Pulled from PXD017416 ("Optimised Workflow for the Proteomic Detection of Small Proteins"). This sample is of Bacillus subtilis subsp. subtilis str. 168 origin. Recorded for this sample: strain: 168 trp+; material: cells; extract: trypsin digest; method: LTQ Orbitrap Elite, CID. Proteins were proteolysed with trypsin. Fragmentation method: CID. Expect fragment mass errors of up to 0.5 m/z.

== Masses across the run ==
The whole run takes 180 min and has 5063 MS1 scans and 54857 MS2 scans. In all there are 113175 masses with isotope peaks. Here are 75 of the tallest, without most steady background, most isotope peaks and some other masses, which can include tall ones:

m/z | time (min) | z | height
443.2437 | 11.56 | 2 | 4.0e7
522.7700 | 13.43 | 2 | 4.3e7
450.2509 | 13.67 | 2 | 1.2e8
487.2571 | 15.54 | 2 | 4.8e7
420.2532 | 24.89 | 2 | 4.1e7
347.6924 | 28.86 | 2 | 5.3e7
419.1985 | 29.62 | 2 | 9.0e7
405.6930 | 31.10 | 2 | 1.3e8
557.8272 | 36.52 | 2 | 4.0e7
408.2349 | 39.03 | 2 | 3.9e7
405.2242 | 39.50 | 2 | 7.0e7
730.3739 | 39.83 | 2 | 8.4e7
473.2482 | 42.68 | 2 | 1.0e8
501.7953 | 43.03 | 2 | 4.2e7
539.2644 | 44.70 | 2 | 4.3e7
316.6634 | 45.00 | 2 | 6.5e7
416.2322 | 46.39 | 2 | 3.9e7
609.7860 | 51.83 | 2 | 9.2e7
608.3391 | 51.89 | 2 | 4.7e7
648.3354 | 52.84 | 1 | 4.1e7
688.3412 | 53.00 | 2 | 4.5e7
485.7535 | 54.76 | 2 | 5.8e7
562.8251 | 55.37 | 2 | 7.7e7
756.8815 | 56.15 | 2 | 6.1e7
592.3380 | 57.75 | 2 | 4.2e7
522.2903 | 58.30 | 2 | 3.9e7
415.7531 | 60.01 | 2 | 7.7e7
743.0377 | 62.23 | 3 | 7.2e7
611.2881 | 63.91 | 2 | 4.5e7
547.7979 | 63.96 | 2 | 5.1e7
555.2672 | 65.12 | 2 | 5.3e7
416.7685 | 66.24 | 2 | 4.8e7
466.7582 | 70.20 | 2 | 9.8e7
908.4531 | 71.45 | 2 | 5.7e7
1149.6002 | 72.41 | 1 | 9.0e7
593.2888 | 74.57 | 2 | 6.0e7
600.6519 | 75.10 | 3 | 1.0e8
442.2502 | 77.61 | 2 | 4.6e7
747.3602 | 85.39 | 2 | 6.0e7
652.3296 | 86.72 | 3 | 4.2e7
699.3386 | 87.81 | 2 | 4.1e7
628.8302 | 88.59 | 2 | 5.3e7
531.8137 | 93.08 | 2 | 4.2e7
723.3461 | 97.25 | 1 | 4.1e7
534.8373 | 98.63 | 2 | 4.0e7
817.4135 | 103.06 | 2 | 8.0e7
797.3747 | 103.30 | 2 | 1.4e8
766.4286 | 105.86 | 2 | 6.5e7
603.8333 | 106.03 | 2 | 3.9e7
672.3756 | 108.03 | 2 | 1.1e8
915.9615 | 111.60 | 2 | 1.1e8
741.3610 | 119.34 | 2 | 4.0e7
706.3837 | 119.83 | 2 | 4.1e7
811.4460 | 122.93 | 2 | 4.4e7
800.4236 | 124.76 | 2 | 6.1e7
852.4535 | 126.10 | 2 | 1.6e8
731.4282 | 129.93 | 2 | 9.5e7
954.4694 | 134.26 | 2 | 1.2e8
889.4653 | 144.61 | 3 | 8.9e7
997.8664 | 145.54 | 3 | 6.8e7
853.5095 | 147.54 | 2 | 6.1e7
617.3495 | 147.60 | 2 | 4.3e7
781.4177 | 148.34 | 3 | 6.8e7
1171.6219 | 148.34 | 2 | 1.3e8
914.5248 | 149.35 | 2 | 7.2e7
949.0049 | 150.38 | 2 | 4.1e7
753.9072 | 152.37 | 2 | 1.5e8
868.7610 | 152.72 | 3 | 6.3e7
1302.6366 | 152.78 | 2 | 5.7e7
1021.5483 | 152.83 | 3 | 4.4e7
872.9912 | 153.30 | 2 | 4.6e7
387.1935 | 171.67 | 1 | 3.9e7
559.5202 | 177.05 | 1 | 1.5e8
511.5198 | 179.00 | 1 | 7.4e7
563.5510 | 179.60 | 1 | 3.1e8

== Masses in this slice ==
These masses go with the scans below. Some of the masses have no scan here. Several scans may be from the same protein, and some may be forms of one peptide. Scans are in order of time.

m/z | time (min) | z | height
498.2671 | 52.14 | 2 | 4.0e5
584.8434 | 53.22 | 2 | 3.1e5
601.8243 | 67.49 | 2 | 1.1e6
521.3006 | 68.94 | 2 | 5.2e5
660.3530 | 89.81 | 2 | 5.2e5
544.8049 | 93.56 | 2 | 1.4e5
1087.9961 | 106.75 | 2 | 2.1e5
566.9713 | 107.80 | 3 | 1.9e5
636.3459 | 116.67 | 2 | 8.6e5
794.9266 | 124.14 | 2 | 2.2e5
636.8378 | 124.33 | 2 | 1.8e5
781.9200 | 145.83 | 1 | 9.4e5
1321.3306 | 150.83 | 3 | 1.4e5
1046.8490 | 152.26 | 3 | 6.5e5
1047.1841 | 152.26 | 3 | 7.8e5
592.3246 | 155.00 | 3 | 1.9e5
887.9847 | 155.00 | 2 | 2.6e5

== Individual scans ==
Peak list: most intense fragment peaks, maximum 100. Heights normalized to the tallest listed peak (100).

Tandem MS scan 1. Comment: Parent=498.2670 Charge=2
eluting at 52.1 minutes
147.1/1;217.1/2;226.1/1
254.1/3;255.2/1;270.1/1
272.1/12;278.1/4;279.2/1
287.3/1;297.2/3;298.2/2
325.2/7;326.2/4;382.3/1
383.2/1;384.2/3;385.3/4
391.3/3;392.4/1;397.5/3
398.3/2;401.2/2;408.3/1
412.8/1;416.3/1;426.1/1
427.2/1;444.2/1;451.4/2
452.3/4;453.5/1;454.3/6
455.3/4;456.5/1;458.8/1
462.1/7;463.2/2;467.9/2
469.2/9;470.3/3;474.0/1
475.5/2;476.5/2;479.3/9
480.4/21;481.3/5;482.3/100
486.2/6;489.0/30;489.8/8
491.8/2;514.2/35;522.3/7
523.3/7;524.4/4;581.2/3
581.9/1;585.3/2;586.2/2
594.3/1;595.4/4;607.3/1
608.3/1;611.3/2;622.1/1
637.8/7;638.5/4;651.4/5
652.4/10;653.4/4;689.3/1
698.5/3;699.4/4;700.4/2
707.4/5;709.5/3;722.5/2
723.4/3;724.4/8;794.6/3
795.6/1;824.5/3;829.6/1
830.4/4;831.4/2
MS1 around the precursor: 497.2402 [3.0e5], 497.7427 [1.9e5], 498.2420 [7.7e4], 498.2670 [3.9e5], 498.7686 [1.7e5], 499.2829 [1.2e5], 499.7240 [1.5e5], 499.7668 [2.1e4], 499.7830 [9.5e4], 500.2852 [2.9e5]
Plausible peptides:
1) GNDNIPLPR, probability 0.99
Protein: tRNA N6-adenosine threonylcarbamoyltransferase (tsaD, O05518)
Annotation: 254.1 y2-H2O, 272.1 y2, 384.2 b4-NH3, 385.3 y3, 401.2 b4, 482.3 y4, 489.0 precursor-H2O^2, 514.2 b5, 595.4 y5, 707.4 b7-NH3, 709.5 y6, 724.4 b7, 824.5 y7

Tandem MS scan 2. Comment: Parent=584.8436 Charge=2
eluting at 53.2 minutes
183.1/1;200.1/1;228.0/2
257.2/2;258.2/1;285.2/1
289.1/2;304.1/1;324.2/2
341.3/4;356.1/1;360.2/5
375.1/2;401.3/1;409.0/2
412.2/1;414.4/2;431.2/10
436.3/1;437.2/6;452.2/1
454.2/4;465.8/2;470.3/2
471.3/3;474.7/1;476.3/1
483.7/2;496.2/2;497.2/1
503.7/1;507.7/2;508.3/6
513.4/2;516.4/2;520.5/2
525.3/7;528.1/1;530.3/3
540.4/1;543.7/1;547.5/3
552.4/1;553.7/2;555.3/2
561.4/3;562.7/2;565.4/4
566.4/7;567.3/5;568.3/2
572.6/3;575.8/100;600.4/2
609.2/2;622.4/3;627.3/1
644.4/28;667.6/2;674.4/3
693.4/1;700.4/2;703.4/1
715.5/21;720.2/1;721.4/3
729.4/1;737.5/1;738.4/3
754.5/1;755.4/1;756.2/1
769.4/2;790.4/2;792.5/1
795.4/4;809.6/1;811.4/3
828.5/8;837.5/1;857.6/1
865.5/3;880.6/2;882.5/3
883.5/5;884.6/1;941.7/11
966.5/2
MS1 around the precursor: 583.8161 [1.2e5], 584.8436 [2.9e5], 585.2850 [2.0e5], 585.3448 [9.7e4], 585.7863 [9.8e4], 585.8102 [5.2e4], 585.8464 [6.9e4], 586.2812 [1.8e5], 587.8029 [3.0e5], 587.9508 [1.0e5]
Plausible peptides:
1) QVLLAGGVAANR, probability 0.99
Protein: tRNA N6-adenosine threonylcarbamoyltransferase (tsaD, O05518)
Annotation: 228.0 b2, 341.3 b3, 360.2 y3, 431.2 y4, 437.2 b4-NH3, 454.2 b4, 471.3 y10^2, 508.3 b5-NH3, 525.3 b5, 530.3 y5, 565.4 b6-NH3, 575.8 precursor-H2O^2, 622.4 b7-NH3, 644.4 y7, 715.5 y8, 721.4 b8-NH3, 738.4 b8, 811.4 y9-NH3, 828.5 y9, 941.7 y10

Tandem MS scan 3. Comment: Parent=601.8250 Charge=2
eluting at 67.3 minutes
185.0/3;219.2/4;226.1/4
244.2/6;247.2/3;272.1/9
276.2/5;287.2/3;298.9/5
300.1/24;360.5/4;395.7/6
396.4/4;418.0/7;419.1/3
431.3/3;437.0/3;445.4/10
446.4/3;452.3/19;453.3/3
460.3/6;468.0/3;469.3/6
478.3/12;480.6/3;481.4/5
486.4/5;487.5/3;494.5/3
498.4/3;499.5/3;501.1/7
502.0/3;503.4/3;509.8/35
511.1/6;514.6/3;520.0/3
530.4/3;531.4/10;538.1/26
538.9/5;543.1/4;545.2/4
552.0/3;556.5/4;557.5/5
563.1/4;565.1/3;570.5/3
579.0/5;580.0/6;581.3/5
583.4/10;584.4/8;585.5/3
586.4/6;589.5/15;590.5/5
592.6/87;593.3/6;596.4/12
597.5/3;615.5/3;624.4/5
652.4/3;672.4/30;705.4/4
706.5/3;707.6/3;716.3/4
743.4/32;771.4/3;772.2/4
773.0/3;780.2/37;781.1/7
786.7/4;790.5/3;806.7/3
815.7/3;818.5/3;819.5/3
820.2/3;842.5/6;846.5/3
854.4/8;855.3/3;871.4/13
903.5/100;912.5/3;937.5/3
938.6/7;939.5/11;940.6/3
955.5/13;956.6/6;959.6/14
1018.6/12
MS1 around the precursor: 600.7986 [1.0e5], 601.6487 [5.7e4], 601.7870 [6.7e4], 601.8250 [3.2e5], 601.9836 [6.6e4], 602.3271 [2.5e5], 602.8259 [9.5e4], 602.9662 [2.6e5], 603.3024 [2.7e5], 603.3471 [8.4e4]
Plausible peptides:
1) IAFQAGEELPK, probability 0.99
Protein: Lichenan permease IIC component (licC, P46317)
Annotation: 244.2 y2, 460.3 b4, 469.3 y4-NH3, 486.4 y4, 509.8 y9^2, 531.4 b5, 592.6 precursor-H2O^2, 672.4 y6, 743.4 y7, 846.5 b8, 854.4 y8-NH3, 855.3 y8-NH3 13C, 871.4 y8, 959.6 b9, 1018.6 y9

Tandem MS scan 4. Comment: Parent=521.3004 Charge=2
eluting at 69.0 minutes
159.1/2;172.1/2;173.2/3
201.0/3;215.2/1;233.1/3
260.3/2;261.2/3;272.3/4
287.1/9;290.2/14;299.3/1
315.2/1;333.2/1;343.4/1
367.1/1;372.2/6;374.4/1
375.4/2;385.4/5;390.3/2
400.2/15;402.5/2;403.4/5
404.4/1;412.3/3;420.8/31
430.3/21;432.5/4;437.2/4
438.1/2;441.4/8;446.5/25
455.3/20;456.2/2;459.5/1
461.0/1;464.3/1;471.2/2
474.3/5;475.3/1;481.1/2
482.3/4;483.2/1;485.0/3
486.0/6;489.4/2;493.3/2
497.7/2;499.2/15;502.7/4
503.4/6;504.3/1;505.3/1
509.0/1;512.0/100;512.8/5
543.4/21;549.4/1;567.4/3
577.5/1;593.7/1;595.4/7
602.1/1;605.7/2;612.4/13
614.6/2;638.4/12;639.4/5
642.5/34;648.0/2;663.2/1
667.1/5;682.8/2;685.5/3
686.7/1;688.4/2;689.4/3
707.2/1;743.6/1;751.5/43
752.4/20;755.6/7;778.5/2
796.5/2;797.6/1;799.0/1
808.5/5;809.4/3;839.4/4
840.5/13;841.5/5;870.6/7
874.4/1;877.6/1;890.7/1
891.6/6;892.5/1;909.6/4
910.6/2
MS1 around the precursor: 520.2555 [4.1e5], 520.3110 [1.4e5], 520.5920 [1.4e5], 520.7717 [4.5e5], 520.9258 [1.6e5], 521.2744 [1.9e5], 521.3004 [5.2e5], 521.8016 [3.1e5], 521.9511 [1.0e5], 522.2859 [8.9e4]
Plausible peptides:
1) (+57.02)-GGDIVLPSVK, probability 0.70
Protein: Probable flavodoxin 2 (ykuP, O34589), if the peptide is right
Annotation: 172.1 b2, 272.3 y5^2, 287.1 b3, 372.2 a4, 400.2 b4, 412.3 y4-H2O, 430.3 y4, 455.3 y9-H2O^2, 499.2 b5, 512.0 precursor-H2O^2, 543.4 y5, 612.4 b6, 642.5 y6, 755.6 y7, 870.6 y8, 909.6 y9-H2O

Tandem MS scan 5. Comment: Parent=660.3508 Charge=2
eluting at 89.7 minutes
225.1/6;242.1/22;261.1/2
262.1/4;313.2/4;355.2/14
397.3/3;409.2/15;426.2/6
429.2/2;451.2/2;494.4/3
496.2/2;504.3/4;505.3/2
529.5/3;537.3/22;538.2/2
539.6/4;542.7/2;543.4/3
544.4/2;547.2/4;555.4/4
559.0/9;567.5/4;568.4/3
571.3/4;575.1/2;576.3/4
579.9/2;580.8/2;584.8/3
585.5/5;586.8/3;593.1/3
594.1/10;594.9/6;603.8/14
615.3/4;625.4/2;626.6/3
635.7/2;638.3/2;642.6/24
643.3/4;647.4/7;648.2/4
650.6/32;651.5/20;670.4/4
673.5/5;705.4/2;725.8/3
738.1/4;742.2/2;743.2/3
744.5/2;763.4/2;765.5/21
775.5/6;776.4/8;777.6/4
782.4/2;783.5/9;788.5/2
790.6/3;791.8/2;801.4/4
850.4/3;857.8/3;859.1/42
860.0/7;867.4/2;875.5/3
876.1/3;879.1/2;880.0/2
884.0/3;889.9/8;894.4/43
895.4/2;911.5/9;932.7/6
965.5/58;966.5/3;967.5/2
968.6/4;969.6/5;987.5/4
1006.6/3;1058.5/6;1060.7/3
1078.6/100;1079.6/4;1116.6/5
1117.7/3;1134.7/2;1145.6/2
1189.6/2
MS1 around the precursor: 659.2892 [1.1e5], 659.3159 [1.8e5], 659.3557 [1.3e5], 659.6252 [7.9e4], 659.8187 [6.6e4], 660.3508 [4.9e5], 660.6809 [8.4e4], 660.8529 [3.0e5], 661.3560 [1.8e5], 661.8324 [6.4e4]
Plausible peptides:
1) IQLAEDLQFSR, probability 0.99
Protein: Uncharacterized oxidoreductase YcsN (ycsN, P42972)
Annotation: 225.1 b2-NH3, 242.1 b2, 262.1 y2, 355.2 b3, 409.2 y3, 426.2 b4, 537.3 y4 or b5-H2O, 555.4 b5, 603.8 y10^2, 670.4 b6, 765.5 y6, 783.5 b7, 894.4 y7, 895.4 y7 13C, 911.5 b8, 965.5 y8, 966.5 y8 13C, 1078.6 y9, 1079.6 y9 13C, 1145.6 b10, 1189.6 y10-NH3

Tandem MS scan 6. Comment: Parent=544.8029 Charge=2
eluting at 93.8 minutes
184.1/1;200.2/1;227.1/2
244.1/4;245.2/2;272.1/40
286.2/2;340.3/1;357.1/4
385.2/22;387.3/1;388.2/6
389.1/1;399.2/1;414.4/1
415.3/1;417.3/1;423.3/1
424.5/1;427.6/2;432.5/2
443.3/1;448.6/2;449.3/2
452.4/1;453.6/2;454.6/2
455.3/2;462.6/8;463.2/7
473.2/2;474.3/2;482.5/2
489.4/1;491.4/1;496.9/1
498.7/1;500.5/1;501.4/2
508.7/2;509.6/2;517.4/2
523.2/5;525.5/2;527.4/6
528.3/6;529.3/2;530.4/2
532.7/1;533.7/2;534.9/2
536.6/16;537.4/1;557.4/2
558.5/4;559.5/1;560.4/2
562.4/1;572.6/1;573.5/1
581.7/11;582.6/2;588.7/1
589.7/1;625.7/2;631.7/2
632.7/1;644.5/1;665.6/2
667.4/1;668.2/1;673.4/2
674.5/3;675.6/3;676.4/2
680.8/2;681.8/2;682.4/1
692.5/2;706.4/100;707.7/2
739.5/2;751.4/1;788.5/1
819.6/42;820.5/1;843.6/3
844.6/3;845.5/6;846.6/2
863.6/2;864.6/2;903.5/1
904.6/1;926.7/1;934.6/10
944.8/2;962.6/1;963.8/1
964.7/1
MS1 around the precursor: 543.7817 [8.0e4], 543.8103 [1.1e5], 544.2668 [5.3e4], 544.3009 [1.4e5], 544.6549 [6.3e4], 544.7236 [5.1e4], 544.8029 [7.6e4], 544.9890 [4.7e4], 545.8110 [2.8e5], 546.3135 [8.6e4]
Plausible peptides: no confident match

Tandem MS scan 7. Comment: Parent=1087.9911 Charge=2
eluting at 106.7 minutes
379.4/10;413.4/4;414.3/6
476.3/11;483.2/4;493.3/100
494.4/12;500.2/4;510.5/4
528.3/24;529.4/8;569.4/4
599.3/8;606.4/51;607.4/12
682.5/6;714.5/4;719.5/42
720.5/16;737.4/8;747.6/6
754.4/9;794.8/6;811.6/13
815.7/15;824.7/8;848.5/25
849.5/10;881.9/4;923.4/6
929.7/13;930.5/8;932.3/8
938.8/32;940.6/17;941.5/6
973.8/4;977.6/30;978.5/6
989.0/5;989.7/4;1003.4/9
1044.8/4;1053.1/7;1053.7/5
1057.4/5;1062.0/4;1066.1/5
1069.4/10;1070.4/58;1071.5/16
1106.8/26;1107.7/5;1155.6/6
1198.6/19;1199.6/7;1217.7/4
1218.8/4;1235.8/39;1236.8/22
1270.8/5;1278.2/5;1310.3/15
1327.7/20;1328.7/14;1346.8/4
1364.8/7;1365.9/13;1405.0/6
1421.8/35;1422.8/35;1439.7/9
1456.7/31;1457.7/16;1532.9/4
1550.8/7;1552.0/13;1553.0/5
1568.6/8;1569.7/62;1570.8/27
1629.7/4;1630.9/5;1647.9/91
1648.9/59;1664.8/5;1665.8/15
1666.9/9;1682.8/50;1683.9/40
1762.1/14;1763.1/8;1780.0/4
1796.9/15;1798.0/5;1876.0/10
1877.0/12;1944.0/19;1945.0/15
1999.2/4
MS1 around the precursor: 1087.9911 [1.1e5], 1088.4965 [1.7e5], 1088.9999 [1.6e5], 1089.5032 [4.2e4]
Plausible peptides:
1) (+57.02)-IENNPEGEEEEELINFGR, probability 0.90
Protein: Probable flavodoxin 2 (ykuP, O34589)
Annotation: 379.4 y3, 414.3 b3, 476.3 y4-NH3, 493.3 y4, 494.4 y4 13C, 510.5 b4-H2O, 528.3 b4, 529.4 b4 13C, 606.4 y5, 719.5 y6, 720.5 y6 13C, 737.4 b6-NH3, 754.4 b6, 811.6 b7, 824.7 y14^2, 848.5 y7, 849.5 y7 13C, 923.4 b8-NH3, 929.7 y16-H2O^2, 938.8 y16^2, 940.6 b8, 941.5 b8 13C, 977.6 y8, 978.5 y8 13C, 1106.8 y9, 1107.7 y9 13C, 1198.6 b10, 1199.6 b10 13C, 1217.7 y10-H2O, 1235.8 y10, 1236.8 y10 13C, 1327.7 b11, 1328.7 b11 13C, 1346.8 y11-H2O, 1364.8 y11, 1421.8 y12, 1422.8 y12 13C, 1439.7 b12-NH3, 1456.7 b12, 1457.7 b12 13C, 1550.8 y13, 1569.7 b13, 1570.8 b13 13C, 1630.9 y14-NH3, 1647.9 y14, 1648.9 y14 13C, 1664.8 b14-H2O, 1665.8 b14-NH3, 1666.9 b14-NH3 13C, 1682.8 b14, 1683.9 b14 13C, 1762.1 y15, 1763.1 y15 13C, 1780.0 b15-NH3, 1796.9 b15, 1798.0 b15 13C, 1876.0 y16, 1877.0 y16 13C, 1944.0 b16, 1945.0 b16 13C

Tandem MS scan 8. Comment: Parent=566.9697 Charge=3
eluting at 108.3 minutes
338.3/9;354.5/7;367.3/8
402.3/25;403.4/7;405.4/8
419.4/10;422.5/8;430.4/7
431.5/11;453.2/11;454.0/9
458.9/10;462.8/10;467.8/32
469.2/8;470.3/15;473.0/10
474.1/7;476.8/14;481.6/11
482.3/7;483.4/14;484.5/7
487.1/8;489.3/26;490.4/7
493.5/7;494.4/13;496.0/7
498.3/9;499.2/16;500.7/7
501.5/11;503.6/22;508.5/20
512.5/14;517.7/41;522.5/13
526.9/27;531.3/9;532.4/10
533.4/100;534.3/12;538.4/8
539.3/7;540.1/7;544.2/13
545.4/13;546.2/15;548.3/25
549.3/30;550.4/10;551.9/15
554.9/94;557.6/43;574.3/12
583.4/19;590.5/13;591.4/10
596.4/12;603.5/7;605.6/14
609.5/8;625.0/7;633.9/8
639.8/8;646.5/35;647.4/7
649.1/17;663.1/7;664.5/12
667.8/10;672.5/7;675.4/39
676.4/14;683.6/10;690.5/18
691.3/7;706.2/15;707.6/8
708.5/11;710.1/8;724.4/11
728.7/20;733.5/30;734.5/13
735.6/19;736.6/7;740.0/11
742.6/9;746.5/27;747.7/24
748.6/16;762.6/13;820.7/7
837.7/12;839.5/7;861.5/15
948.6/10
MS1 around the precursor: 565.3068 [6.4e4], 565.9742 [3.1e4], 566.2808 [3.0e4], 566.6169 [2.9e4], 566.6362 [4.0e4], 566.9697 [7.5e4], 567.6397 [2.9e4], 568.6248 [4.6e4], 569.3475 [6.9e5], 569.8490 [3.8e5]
Plausible peptides:
1) SHILASVEQSLMNLR via the M+1 peak, probability 0.90
Protein: Uncharacterized oxidoreductase YcsN (ycsN, P42972)
Annotation: 338.3 b3, 402.3 y3, 403.4 y3 13C, 419.4 b8^2, 431.5 y7^2, 483.4 b9^2, 496.0 y8^2, 522.5 b5, 526.9 b10^2, 533.4 y4, 534.3 y4 13C, 545.4 y9^2, 583.4 b11^2, 609.5 b6, 646.5 y5, 647.4 y5 13C, 649.1 b12^2, 706.2 b13^2, 708.5 b7, 733.5 y6, 734.5 y6 13C, 762.6 b14^2, 837.7 b8, 861.5 y7

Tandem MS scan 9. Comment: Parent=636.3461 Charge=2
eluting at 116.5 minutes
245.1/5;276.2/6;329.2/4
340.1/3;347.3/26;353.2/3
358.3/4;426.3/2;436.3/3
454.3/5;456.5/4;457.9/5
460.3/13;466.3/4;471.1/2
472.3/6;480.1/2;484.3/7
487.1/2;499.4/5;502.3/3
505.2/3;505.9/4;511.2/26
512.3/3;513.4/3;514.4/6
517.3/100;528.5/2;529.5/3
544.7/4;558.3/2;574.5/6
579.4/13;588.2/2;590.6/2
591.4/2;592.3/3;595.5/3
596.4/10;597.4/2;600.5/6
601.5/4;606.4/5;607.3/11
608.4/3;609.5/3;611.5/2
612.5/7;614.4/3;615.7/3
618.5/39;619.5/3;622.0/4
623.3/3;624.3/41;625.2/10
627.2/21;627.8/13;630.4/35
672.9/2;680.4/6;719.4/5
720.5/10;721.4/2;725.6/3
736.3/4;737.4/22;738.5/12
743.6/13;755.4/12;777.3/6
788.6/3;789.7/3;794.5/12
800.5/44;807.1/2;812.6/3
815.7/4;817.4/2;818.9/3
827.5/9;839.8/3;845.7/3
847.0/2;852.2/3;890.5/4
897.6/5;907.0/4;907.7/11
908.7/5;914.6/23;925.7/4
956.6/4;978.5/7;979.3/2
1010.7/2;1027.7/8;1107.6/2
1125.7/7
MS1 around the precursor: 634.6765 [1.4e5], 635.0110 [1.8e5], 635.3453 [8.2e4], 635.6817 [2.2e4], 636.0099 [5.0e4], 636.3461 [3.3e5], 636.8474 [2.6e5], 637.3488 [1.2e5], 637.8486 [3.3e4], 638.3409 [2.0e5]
Plausible peptides:
1) EDLNGLLGLAEK, probability 0.99
Protein: Ribonuclease PH (rph, P28619)
Annotation: 245.1 b2, 276.2 y2, 329.2 y3-H2O, 340.1 b3-H2O, 347.3 y3, 358.3 b3, 454.3 b4-H2O, 460.3 y4, 472.3 b4, 511.2 b5-H2O, 517.3 y5, 612.5 y6-H2O, 624.3 b6-H2O, 625.2 b6-H2O 13C, 627.2 precursor-H2O^2, 630.4 y6, 737.4 b7-H2O, 738.5 b7-H2O 13C, 743.6 y7, 755.4 b7, 794.5 b8-H2O, 800.5 y8, 812.6 b8, 914.6 y9, 1010.7 y10-NH3, 1027.7 y10

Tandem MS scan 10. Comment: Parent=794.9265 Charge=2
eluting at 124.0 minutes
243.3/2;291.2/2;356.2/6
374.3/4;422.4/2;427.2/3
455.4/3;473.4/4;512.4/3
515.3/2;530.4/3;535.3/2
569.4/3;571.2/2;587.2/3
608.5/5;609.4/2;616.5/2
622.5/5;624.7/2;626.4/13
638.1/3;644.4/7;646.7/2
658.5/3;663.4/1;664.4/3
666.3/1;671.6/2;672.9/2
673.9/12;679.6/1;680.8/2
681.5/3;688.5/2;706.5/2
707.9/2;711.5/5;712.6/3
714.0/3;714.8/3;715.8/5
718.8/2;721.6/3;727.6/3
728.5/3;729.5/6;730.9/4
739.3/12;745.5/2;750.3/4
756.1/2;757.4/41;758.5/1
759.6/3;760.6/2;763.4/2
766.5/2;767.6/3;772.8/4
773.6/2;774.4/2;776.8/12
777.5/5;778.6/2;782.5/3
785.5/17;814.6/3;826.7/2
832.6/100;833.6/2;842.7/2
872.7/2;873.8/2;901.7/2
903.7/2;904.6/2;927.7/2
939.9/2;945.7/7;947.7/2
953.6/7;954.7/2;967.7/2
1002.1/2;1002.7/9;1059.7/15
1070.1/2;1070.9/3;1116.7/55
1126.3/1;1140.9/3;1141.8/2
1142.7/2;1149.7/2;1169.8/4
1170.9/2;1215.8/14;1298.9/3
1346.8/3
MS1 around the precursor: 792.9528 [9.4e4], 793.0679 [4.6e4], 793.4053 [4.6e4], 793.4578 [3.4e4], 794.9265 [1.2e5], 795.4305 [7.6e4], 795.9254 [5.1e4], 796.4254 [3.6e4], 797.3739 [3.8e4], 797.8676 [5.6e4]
Plausible peptides:
1) EIMVGGGIPLSLMGSK, probability 0.99
Protein: Lichenan permease IIC component (licC, P46317)
Annotation: 243.3 b2, 291.2 y3, 356.2 b3-H2O, 374.3 b3, 422.4 y4, 455.4 b4-H2O, 473.4 b4, 512.4 b5-H2O, 530.4 b5, 535.3 y5, 569.4 b6-H2O, 608.5 y13^2, 622.5 y6, 626.4 b7-H2O, 644.4 b7, 673.9 y14^2, 729.5 a8, 757.4 b8, 758.5 b8 13C, 785.5 precursor-H2O^2, 814.6 y8-H2O, 832.6 y8, 833.6 y8 13C, 945.7 y9, 967.7 b10, 1002.7 y10, 1059.7 y11, 1116.7 y12, 1215.8 y13, 1298.9 b13, 1346.8 y14

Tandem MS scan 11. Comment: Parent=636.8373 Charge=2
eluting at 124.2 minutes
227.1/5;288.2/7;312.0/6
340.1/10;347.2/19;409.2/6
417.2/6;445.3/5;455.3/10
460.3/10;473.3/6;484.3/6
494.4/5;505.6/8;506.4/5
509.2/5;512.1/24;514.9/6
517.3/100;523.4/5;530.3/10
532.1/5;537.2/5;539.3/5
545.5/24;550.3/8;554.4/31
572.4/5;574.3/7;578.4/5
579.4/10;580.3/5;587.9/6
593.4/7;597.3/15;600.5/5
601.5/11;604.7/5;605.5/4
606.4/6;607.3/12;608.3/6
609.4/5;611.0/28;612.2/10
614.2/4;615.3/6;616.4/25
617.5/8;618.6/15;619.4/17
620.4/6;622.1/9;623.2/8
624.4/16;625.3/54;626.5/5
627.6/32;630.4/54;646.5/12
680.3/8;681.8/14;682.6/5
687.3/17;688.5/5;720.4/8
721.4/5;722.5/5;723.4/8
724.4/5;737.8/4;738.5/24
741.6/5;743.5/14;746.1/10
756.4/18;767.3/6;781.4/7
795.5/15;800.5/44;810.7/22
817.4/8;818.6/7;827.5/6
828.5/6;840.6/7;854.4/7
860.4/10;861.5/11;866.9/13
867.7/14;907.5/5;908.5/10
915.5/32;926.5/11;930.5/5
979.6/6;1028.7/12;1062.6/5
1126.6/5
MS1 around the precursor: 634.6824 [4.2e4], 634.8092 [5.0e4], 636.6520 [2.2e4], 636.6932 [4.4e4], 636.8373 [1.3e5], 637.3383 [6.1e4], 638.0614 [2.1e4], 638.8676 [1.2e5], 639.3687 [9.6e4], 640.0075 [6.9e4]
Relative to scan 9, the neutral mass is about 0.98 Da heavier. The peaks in common include scan 9's y3, y4, y5, y6, y7 and y8.
Plausible peptides:
1) EDLN(+0.98)GLLGLAEK, probability 0.99
Protein: Ribonuclease PH (rph, P28619)
Annotation: 227.1 b2-H2O, 340.1 b3-H2O, 347.2 y3, 445.3 a4, 460.3 y4, 473.3 b4, 517.3 y5, 530.3 b5, 572.4 y11^2, 615.3 a6, 625.3 b6-H2O, 626.5 b6-H2O 13C, 627.6 precursor-H2O^2, 630.4 y6, 738.5 b7-H2O, 743.5 y7, 756.4 b7, 800.5 y8, 908.5 b9-H2O, 915.5 y9, 926.5 b9, 979.6 b10-H2O, 1028.7 y10

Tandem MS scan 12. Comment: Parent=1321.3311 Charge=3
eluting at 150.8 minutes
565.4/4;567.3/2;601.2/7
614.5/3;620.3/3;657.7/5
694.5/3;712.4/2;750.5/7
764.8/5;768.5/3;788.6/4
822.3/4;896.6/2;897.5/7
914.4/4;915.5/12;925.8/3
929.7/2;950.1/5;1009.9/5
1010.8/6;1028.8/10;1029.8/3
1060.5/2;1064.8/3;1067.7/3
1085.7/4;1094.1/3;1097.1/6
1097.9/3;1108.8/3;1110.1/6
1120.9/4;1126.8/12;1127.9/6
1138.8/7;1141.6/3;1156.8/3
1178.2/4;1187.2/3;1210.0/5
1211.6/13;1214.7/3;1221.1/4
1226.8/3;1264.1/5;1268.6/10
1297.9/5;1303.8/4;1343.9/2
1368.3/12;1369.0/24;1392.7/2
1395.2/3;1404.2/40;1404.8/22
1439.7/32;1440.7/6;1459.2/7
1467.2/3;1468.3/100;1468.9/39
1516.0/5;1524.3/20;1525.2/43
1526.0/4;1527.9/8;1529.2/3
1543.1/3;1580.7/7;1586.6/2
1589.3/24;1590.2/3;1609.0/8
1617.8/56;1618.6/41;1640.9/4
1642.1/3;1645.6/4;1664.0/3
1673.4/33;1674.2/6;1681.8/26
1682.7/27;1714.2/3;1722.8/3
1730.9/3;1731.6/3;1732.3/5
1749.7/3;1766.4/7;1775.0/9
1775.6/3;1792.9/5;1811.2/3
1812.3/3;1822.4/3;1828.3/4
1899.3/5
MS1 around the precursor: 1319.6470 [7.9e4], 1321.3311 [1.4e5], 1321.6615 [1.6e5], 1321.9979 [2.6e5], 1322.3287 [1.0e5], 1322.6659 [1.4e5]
Plausible peptides:
1) TALESVQGEIGAASLDEVMYAWLYTHPAGIMPIVGSGK, probability 0.85
Protein: Uncharacterized oxidoreductase YcsN (ycsN, P42972)
Annotation: 712.4 b7-NH3, 788.6 y8, 897.5 b9-H2O, 915.5 b9, 1028.8 b10, 1067.7 b11-H2O, 1085.7 b11, 1108.8 y12-H2O, 1126.8 y12, 1127.9 y12 13C, 1156.8 b12, 1268.6 y23^2, 1368.3 y25^2, 1404.2 y26^2, 1439.7 y27^2, 1524.3 y29^2, 1527.9 y15, 1617.8 y31^2, 1640.9 y16, 1681.8 y32^2

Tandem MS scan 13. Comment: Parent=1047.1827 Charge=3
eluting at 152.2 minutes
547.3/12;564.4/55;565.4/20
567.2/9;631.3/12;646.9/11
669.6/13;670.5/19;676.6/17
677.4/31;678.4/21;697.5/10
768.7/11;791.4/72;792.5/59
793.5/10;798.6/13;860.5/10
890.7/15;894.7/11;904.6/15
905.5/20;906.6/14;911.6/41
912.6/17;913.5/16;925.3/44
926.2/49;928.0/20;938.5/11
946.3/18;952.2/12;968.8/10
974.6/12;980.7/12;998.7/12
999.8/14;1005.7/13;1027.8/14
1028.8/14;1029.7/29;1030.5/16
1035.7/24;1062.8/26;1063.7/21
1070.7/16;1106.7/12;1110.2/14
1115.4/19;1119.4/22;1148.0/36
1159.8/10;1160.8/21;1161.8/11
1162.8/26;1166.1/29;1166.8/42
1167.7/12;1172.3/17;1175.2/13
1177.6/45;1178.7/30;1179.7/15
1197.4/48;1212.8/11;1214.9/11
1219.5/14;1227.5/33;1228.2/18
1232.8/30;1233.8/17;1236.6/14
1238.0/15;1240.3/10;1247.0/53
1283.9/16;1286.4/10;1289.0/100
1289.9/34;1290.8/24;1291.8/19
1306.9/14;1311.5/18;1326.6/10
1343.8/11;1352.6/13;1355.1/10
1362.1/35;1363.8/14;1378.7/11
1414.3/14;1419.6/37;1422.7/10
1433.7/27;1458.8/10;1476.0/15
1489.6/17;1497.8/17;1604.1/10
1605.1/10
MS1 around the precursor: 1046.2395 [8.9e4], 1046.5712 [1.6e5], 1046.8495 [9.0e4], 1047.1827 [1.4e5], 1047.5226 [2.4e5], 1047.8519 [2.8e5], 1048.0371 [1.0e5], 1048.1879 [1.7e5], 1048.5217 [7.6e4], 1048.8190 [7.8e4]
Plausible peptides:
1) LVTNQIELSAYELENMLDGTLNLC(+57.02)QEK via the M+1 peak, probability 0.60
2) LVTNQIELSAYELEN(+0.98)MLDGTLNLC(+57.02)QEK, probability 0.15
Protein: Uncharacterized oxidoreductase YcsN (ycsN, P42972), if the peptide is right
Annotation, taking the likeliest candidate: 564.4 y4, 565.4 y4 13C, 669.6 b6, 677.4 y5, 768.7 y13^2, 791.4 y6, 798.6 b7, 904.6 y7, 911.6 b8, 912.6 b8 13C, 925.3 b16^2, 980.7 b9-H2O, 998.7 b9, 1005.7 y8, 1035.7 y17^2, 1177.6 y10, 1178.7 y10 13C, 1232.8 b11, 1233.8 b11 13C, 1343.8 b12-H2O

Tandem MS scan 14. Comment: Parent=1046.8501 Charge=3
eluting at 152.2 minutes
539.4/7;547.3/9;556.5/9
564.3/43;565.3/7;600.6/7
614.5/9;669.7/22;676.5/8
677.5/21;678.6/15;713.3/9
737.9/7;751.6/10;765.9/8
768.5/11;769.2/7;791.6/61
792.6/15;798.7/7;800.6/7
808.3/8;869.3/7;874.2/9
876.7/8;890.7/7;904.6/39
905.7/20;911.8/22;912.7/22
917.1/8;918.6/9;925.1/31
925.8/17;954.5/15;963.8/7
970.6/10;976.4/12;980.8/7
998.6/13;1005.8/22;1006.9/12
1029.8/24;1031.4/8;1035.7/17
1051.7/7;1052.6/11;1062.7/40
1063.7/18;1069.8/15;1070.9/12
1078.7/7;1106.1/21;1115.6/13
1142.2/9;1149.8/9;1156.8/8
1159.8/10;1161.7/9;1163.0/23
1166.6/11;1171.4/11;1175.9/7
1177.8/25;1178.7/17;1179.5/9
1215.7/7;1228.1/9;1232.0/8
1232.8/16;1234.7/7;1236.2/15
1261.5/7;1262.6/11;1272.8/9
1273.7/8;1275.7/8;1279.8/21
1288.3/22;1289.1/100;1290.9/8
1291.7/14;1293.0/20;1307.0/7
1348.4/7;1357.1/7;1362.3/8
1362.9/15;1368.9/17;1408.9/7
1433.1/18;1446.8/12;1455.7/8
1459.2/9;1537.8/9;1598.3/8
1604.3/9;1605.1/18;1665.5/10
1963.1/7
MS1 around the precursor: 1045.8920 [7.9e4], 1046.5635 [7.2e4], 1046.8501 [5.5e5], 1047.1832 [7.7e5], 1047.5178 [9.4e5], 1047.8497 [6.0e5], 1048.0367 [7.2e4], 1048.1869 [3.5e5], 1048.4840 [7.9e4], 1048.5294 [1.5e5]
Plausible peptides:
1) LVTNQIELSAYELENMLDGTLNLC(+57.02)QEK, probability 0.99
Protein: Uncharacterized oxidoreductase YcsN (ycsN, P42972)
Annotation: 539.4 b5-NH3, 547.3 y4-NH3, 556.5 b5, 564.3 y4, 565.3 y4 13C, 669.7 b6, 677.5 y5, 768.5 y13^2, 791.6 y6, 792.6 y6 13C, 798.7 b7, 904.6 y7, 905.7 y7 13C, 911.8 b8, 925.1 b16^2, 980.8 b9-H2O, 998.6 b9, 1005.8 y8, 1006.9 y8 13C, 1035.7 y17^2, 1051.7 b10-H2O, 1052.6 b10-NH3, 1062.7 y9, 1063.7 y9 13C, 1069.8 b10, 1070.9 b10 13C, 1159.8 y10-H2O, 1171.4 y20^2, 1177.8 y10, 1178.7 y10 13C, 1215.7 b11-NH3, 1232.0 b22^2, 1232.8 b11, 1272.8 y11-H2O, 1273.7 y11-H2O 13C, 1288.3 b23^2, 1290.9 y11

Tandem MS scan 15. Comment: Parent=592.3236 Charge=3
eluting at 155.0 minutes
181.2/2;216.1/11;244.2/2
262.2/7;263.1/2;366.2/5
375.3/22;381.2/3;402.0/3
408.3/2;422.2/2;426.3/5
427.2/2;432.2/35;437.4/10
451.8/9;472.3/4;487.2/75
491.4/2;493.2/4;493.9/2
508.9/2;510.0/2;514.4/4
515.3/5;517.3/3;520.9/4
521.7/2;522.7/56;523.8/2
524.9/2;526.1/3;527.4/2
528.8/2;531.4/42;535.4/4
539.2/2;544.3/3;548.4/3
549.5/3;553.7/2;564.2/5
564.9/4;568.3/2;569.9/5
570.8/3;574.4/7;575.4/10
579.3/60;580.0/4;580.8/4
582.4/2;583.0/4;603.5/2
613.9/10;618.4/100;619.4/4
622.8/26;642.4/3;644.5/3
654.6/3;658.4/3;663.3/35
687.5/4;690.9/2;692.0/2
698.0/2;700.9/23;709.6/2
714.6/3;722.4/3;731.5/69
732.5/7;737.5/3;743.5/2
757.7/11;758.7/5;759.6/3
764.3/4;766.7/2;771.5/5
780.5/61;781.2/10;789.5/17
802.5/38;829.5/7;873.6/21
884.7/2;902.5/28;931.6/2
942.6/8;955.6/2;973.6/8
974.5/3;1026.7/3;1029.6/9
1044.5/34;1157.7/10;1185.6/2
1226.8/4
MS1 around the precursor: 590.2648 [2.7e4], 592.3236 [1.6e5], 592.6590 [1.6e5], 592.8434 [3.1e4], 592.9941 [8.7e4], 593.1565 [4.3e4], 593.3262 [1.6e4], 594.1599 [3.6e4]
Plausible peptides:
1) TNPITDFLAAISVGIDK, probability 0.99
Protein: Ribonuclease PH (rph, P28619)
Annotation: 216.1 b2, 262.2 y2, 375.3 y3, 402.0 y8^2, 408.3 b4-H2O, 426.3 b4, 432.2 y4, 437.4 y9^2, 451.8 b8^2, 487.2 b9^2, 493.9 y10^2, 522.7 b10^2, 531.4 y5, 579.3 b11^2, 613.9 b12-H2O^2, 618.4 y6, 619.4 y6 13C, 622.8 b12^2, 642.4 b6, 663.3 b13-H2O^2, 700.9 b14^2, 731.5 y7, 732.5 y7 13C, 757.7 b15^2, 780.5 y15^2, 789.5 b7, 802.5 y8, 873.6 y9, 902.5 b8, 955.6 b9-H2O, 973.6 b9, 974.5 b9 13C, 1044.5 b10, 1157.7 b11

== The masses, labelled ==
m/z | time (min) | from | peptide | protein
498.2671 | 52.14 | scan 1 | GNDNIPLPR | tsaD
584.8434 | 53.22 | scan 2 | QVLLAGGVAANR | tsaD
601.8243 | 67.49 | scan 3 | IAFQAGEELPK | licC
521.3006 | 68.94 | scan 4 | (+57.02)-GGDIVLPSVK (uncertain) | ykuP, if the peptide is right
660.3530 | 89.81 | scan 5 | IQLAEDLQFSR | ycsN
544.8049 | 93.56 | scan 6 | no label | -
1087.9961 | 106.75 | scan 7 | (+57.02)-IENNPEGEEEEELINFGR | ykuP
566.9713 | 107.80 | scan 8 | SHILASVEQSLMNLR via the M+1 peak | ycsN
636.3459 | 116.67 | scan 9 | EDLNGLLGLAEK | rph
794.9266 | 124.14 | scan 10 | EIMVGGGIPLSLMGSK | licC
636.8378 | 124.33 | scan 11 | EDLN(+0.98)GLLGLAEK | rph
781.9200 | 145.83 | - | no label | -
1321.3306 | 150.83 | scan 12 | TALESVQGEIGAASLDEVMYAWLYTHPAGIMPIVGSGK | ycsN
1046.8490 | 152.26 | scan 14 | LVTNQIELSAYELENMLDGTLNLC(+57.02)QEK | ycsN
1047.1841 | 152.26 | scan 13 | LVTNQIELSAYELENMLDGTLNLC(+57.02)QEK via the M+1 peak (uncertain) | ycsN, if the peptide is right
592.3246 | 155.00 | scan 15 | TNPITDFLAAISVGIDK | rph
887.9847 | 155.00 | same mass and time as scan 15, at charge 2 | TNPITDFLAAISVGIDK | rph

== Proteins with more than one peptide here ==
- Scans 1 and 2: 2 peptides of tRNA N6-adenosine threonylcarbamoyltransferase (tsaD, O05518). These scans cover residues 195-203 and 268-279 of its 346 residues.
- Scans 3 and 10: 2 peptides of Lichenan permease IIC component (licC, P46317). These scans cover residues 132-147 and 275-285 of its 452 residues.
- Scans 5, 8, 12 and 14: 4 peptides of Uncharacterized oxidoreductase YcsN (ycsN, P42972). These scans cover residues 4-14, 104-118, 176-202 and 230-267 of its 300 residues. Scan 13 may belong here too.
- Scans 9, 11 and 15: 2 peptides of Ribonuclease PH (rph, P28619). These scans cover residues 152-168 and 213-224 of its 245 residues.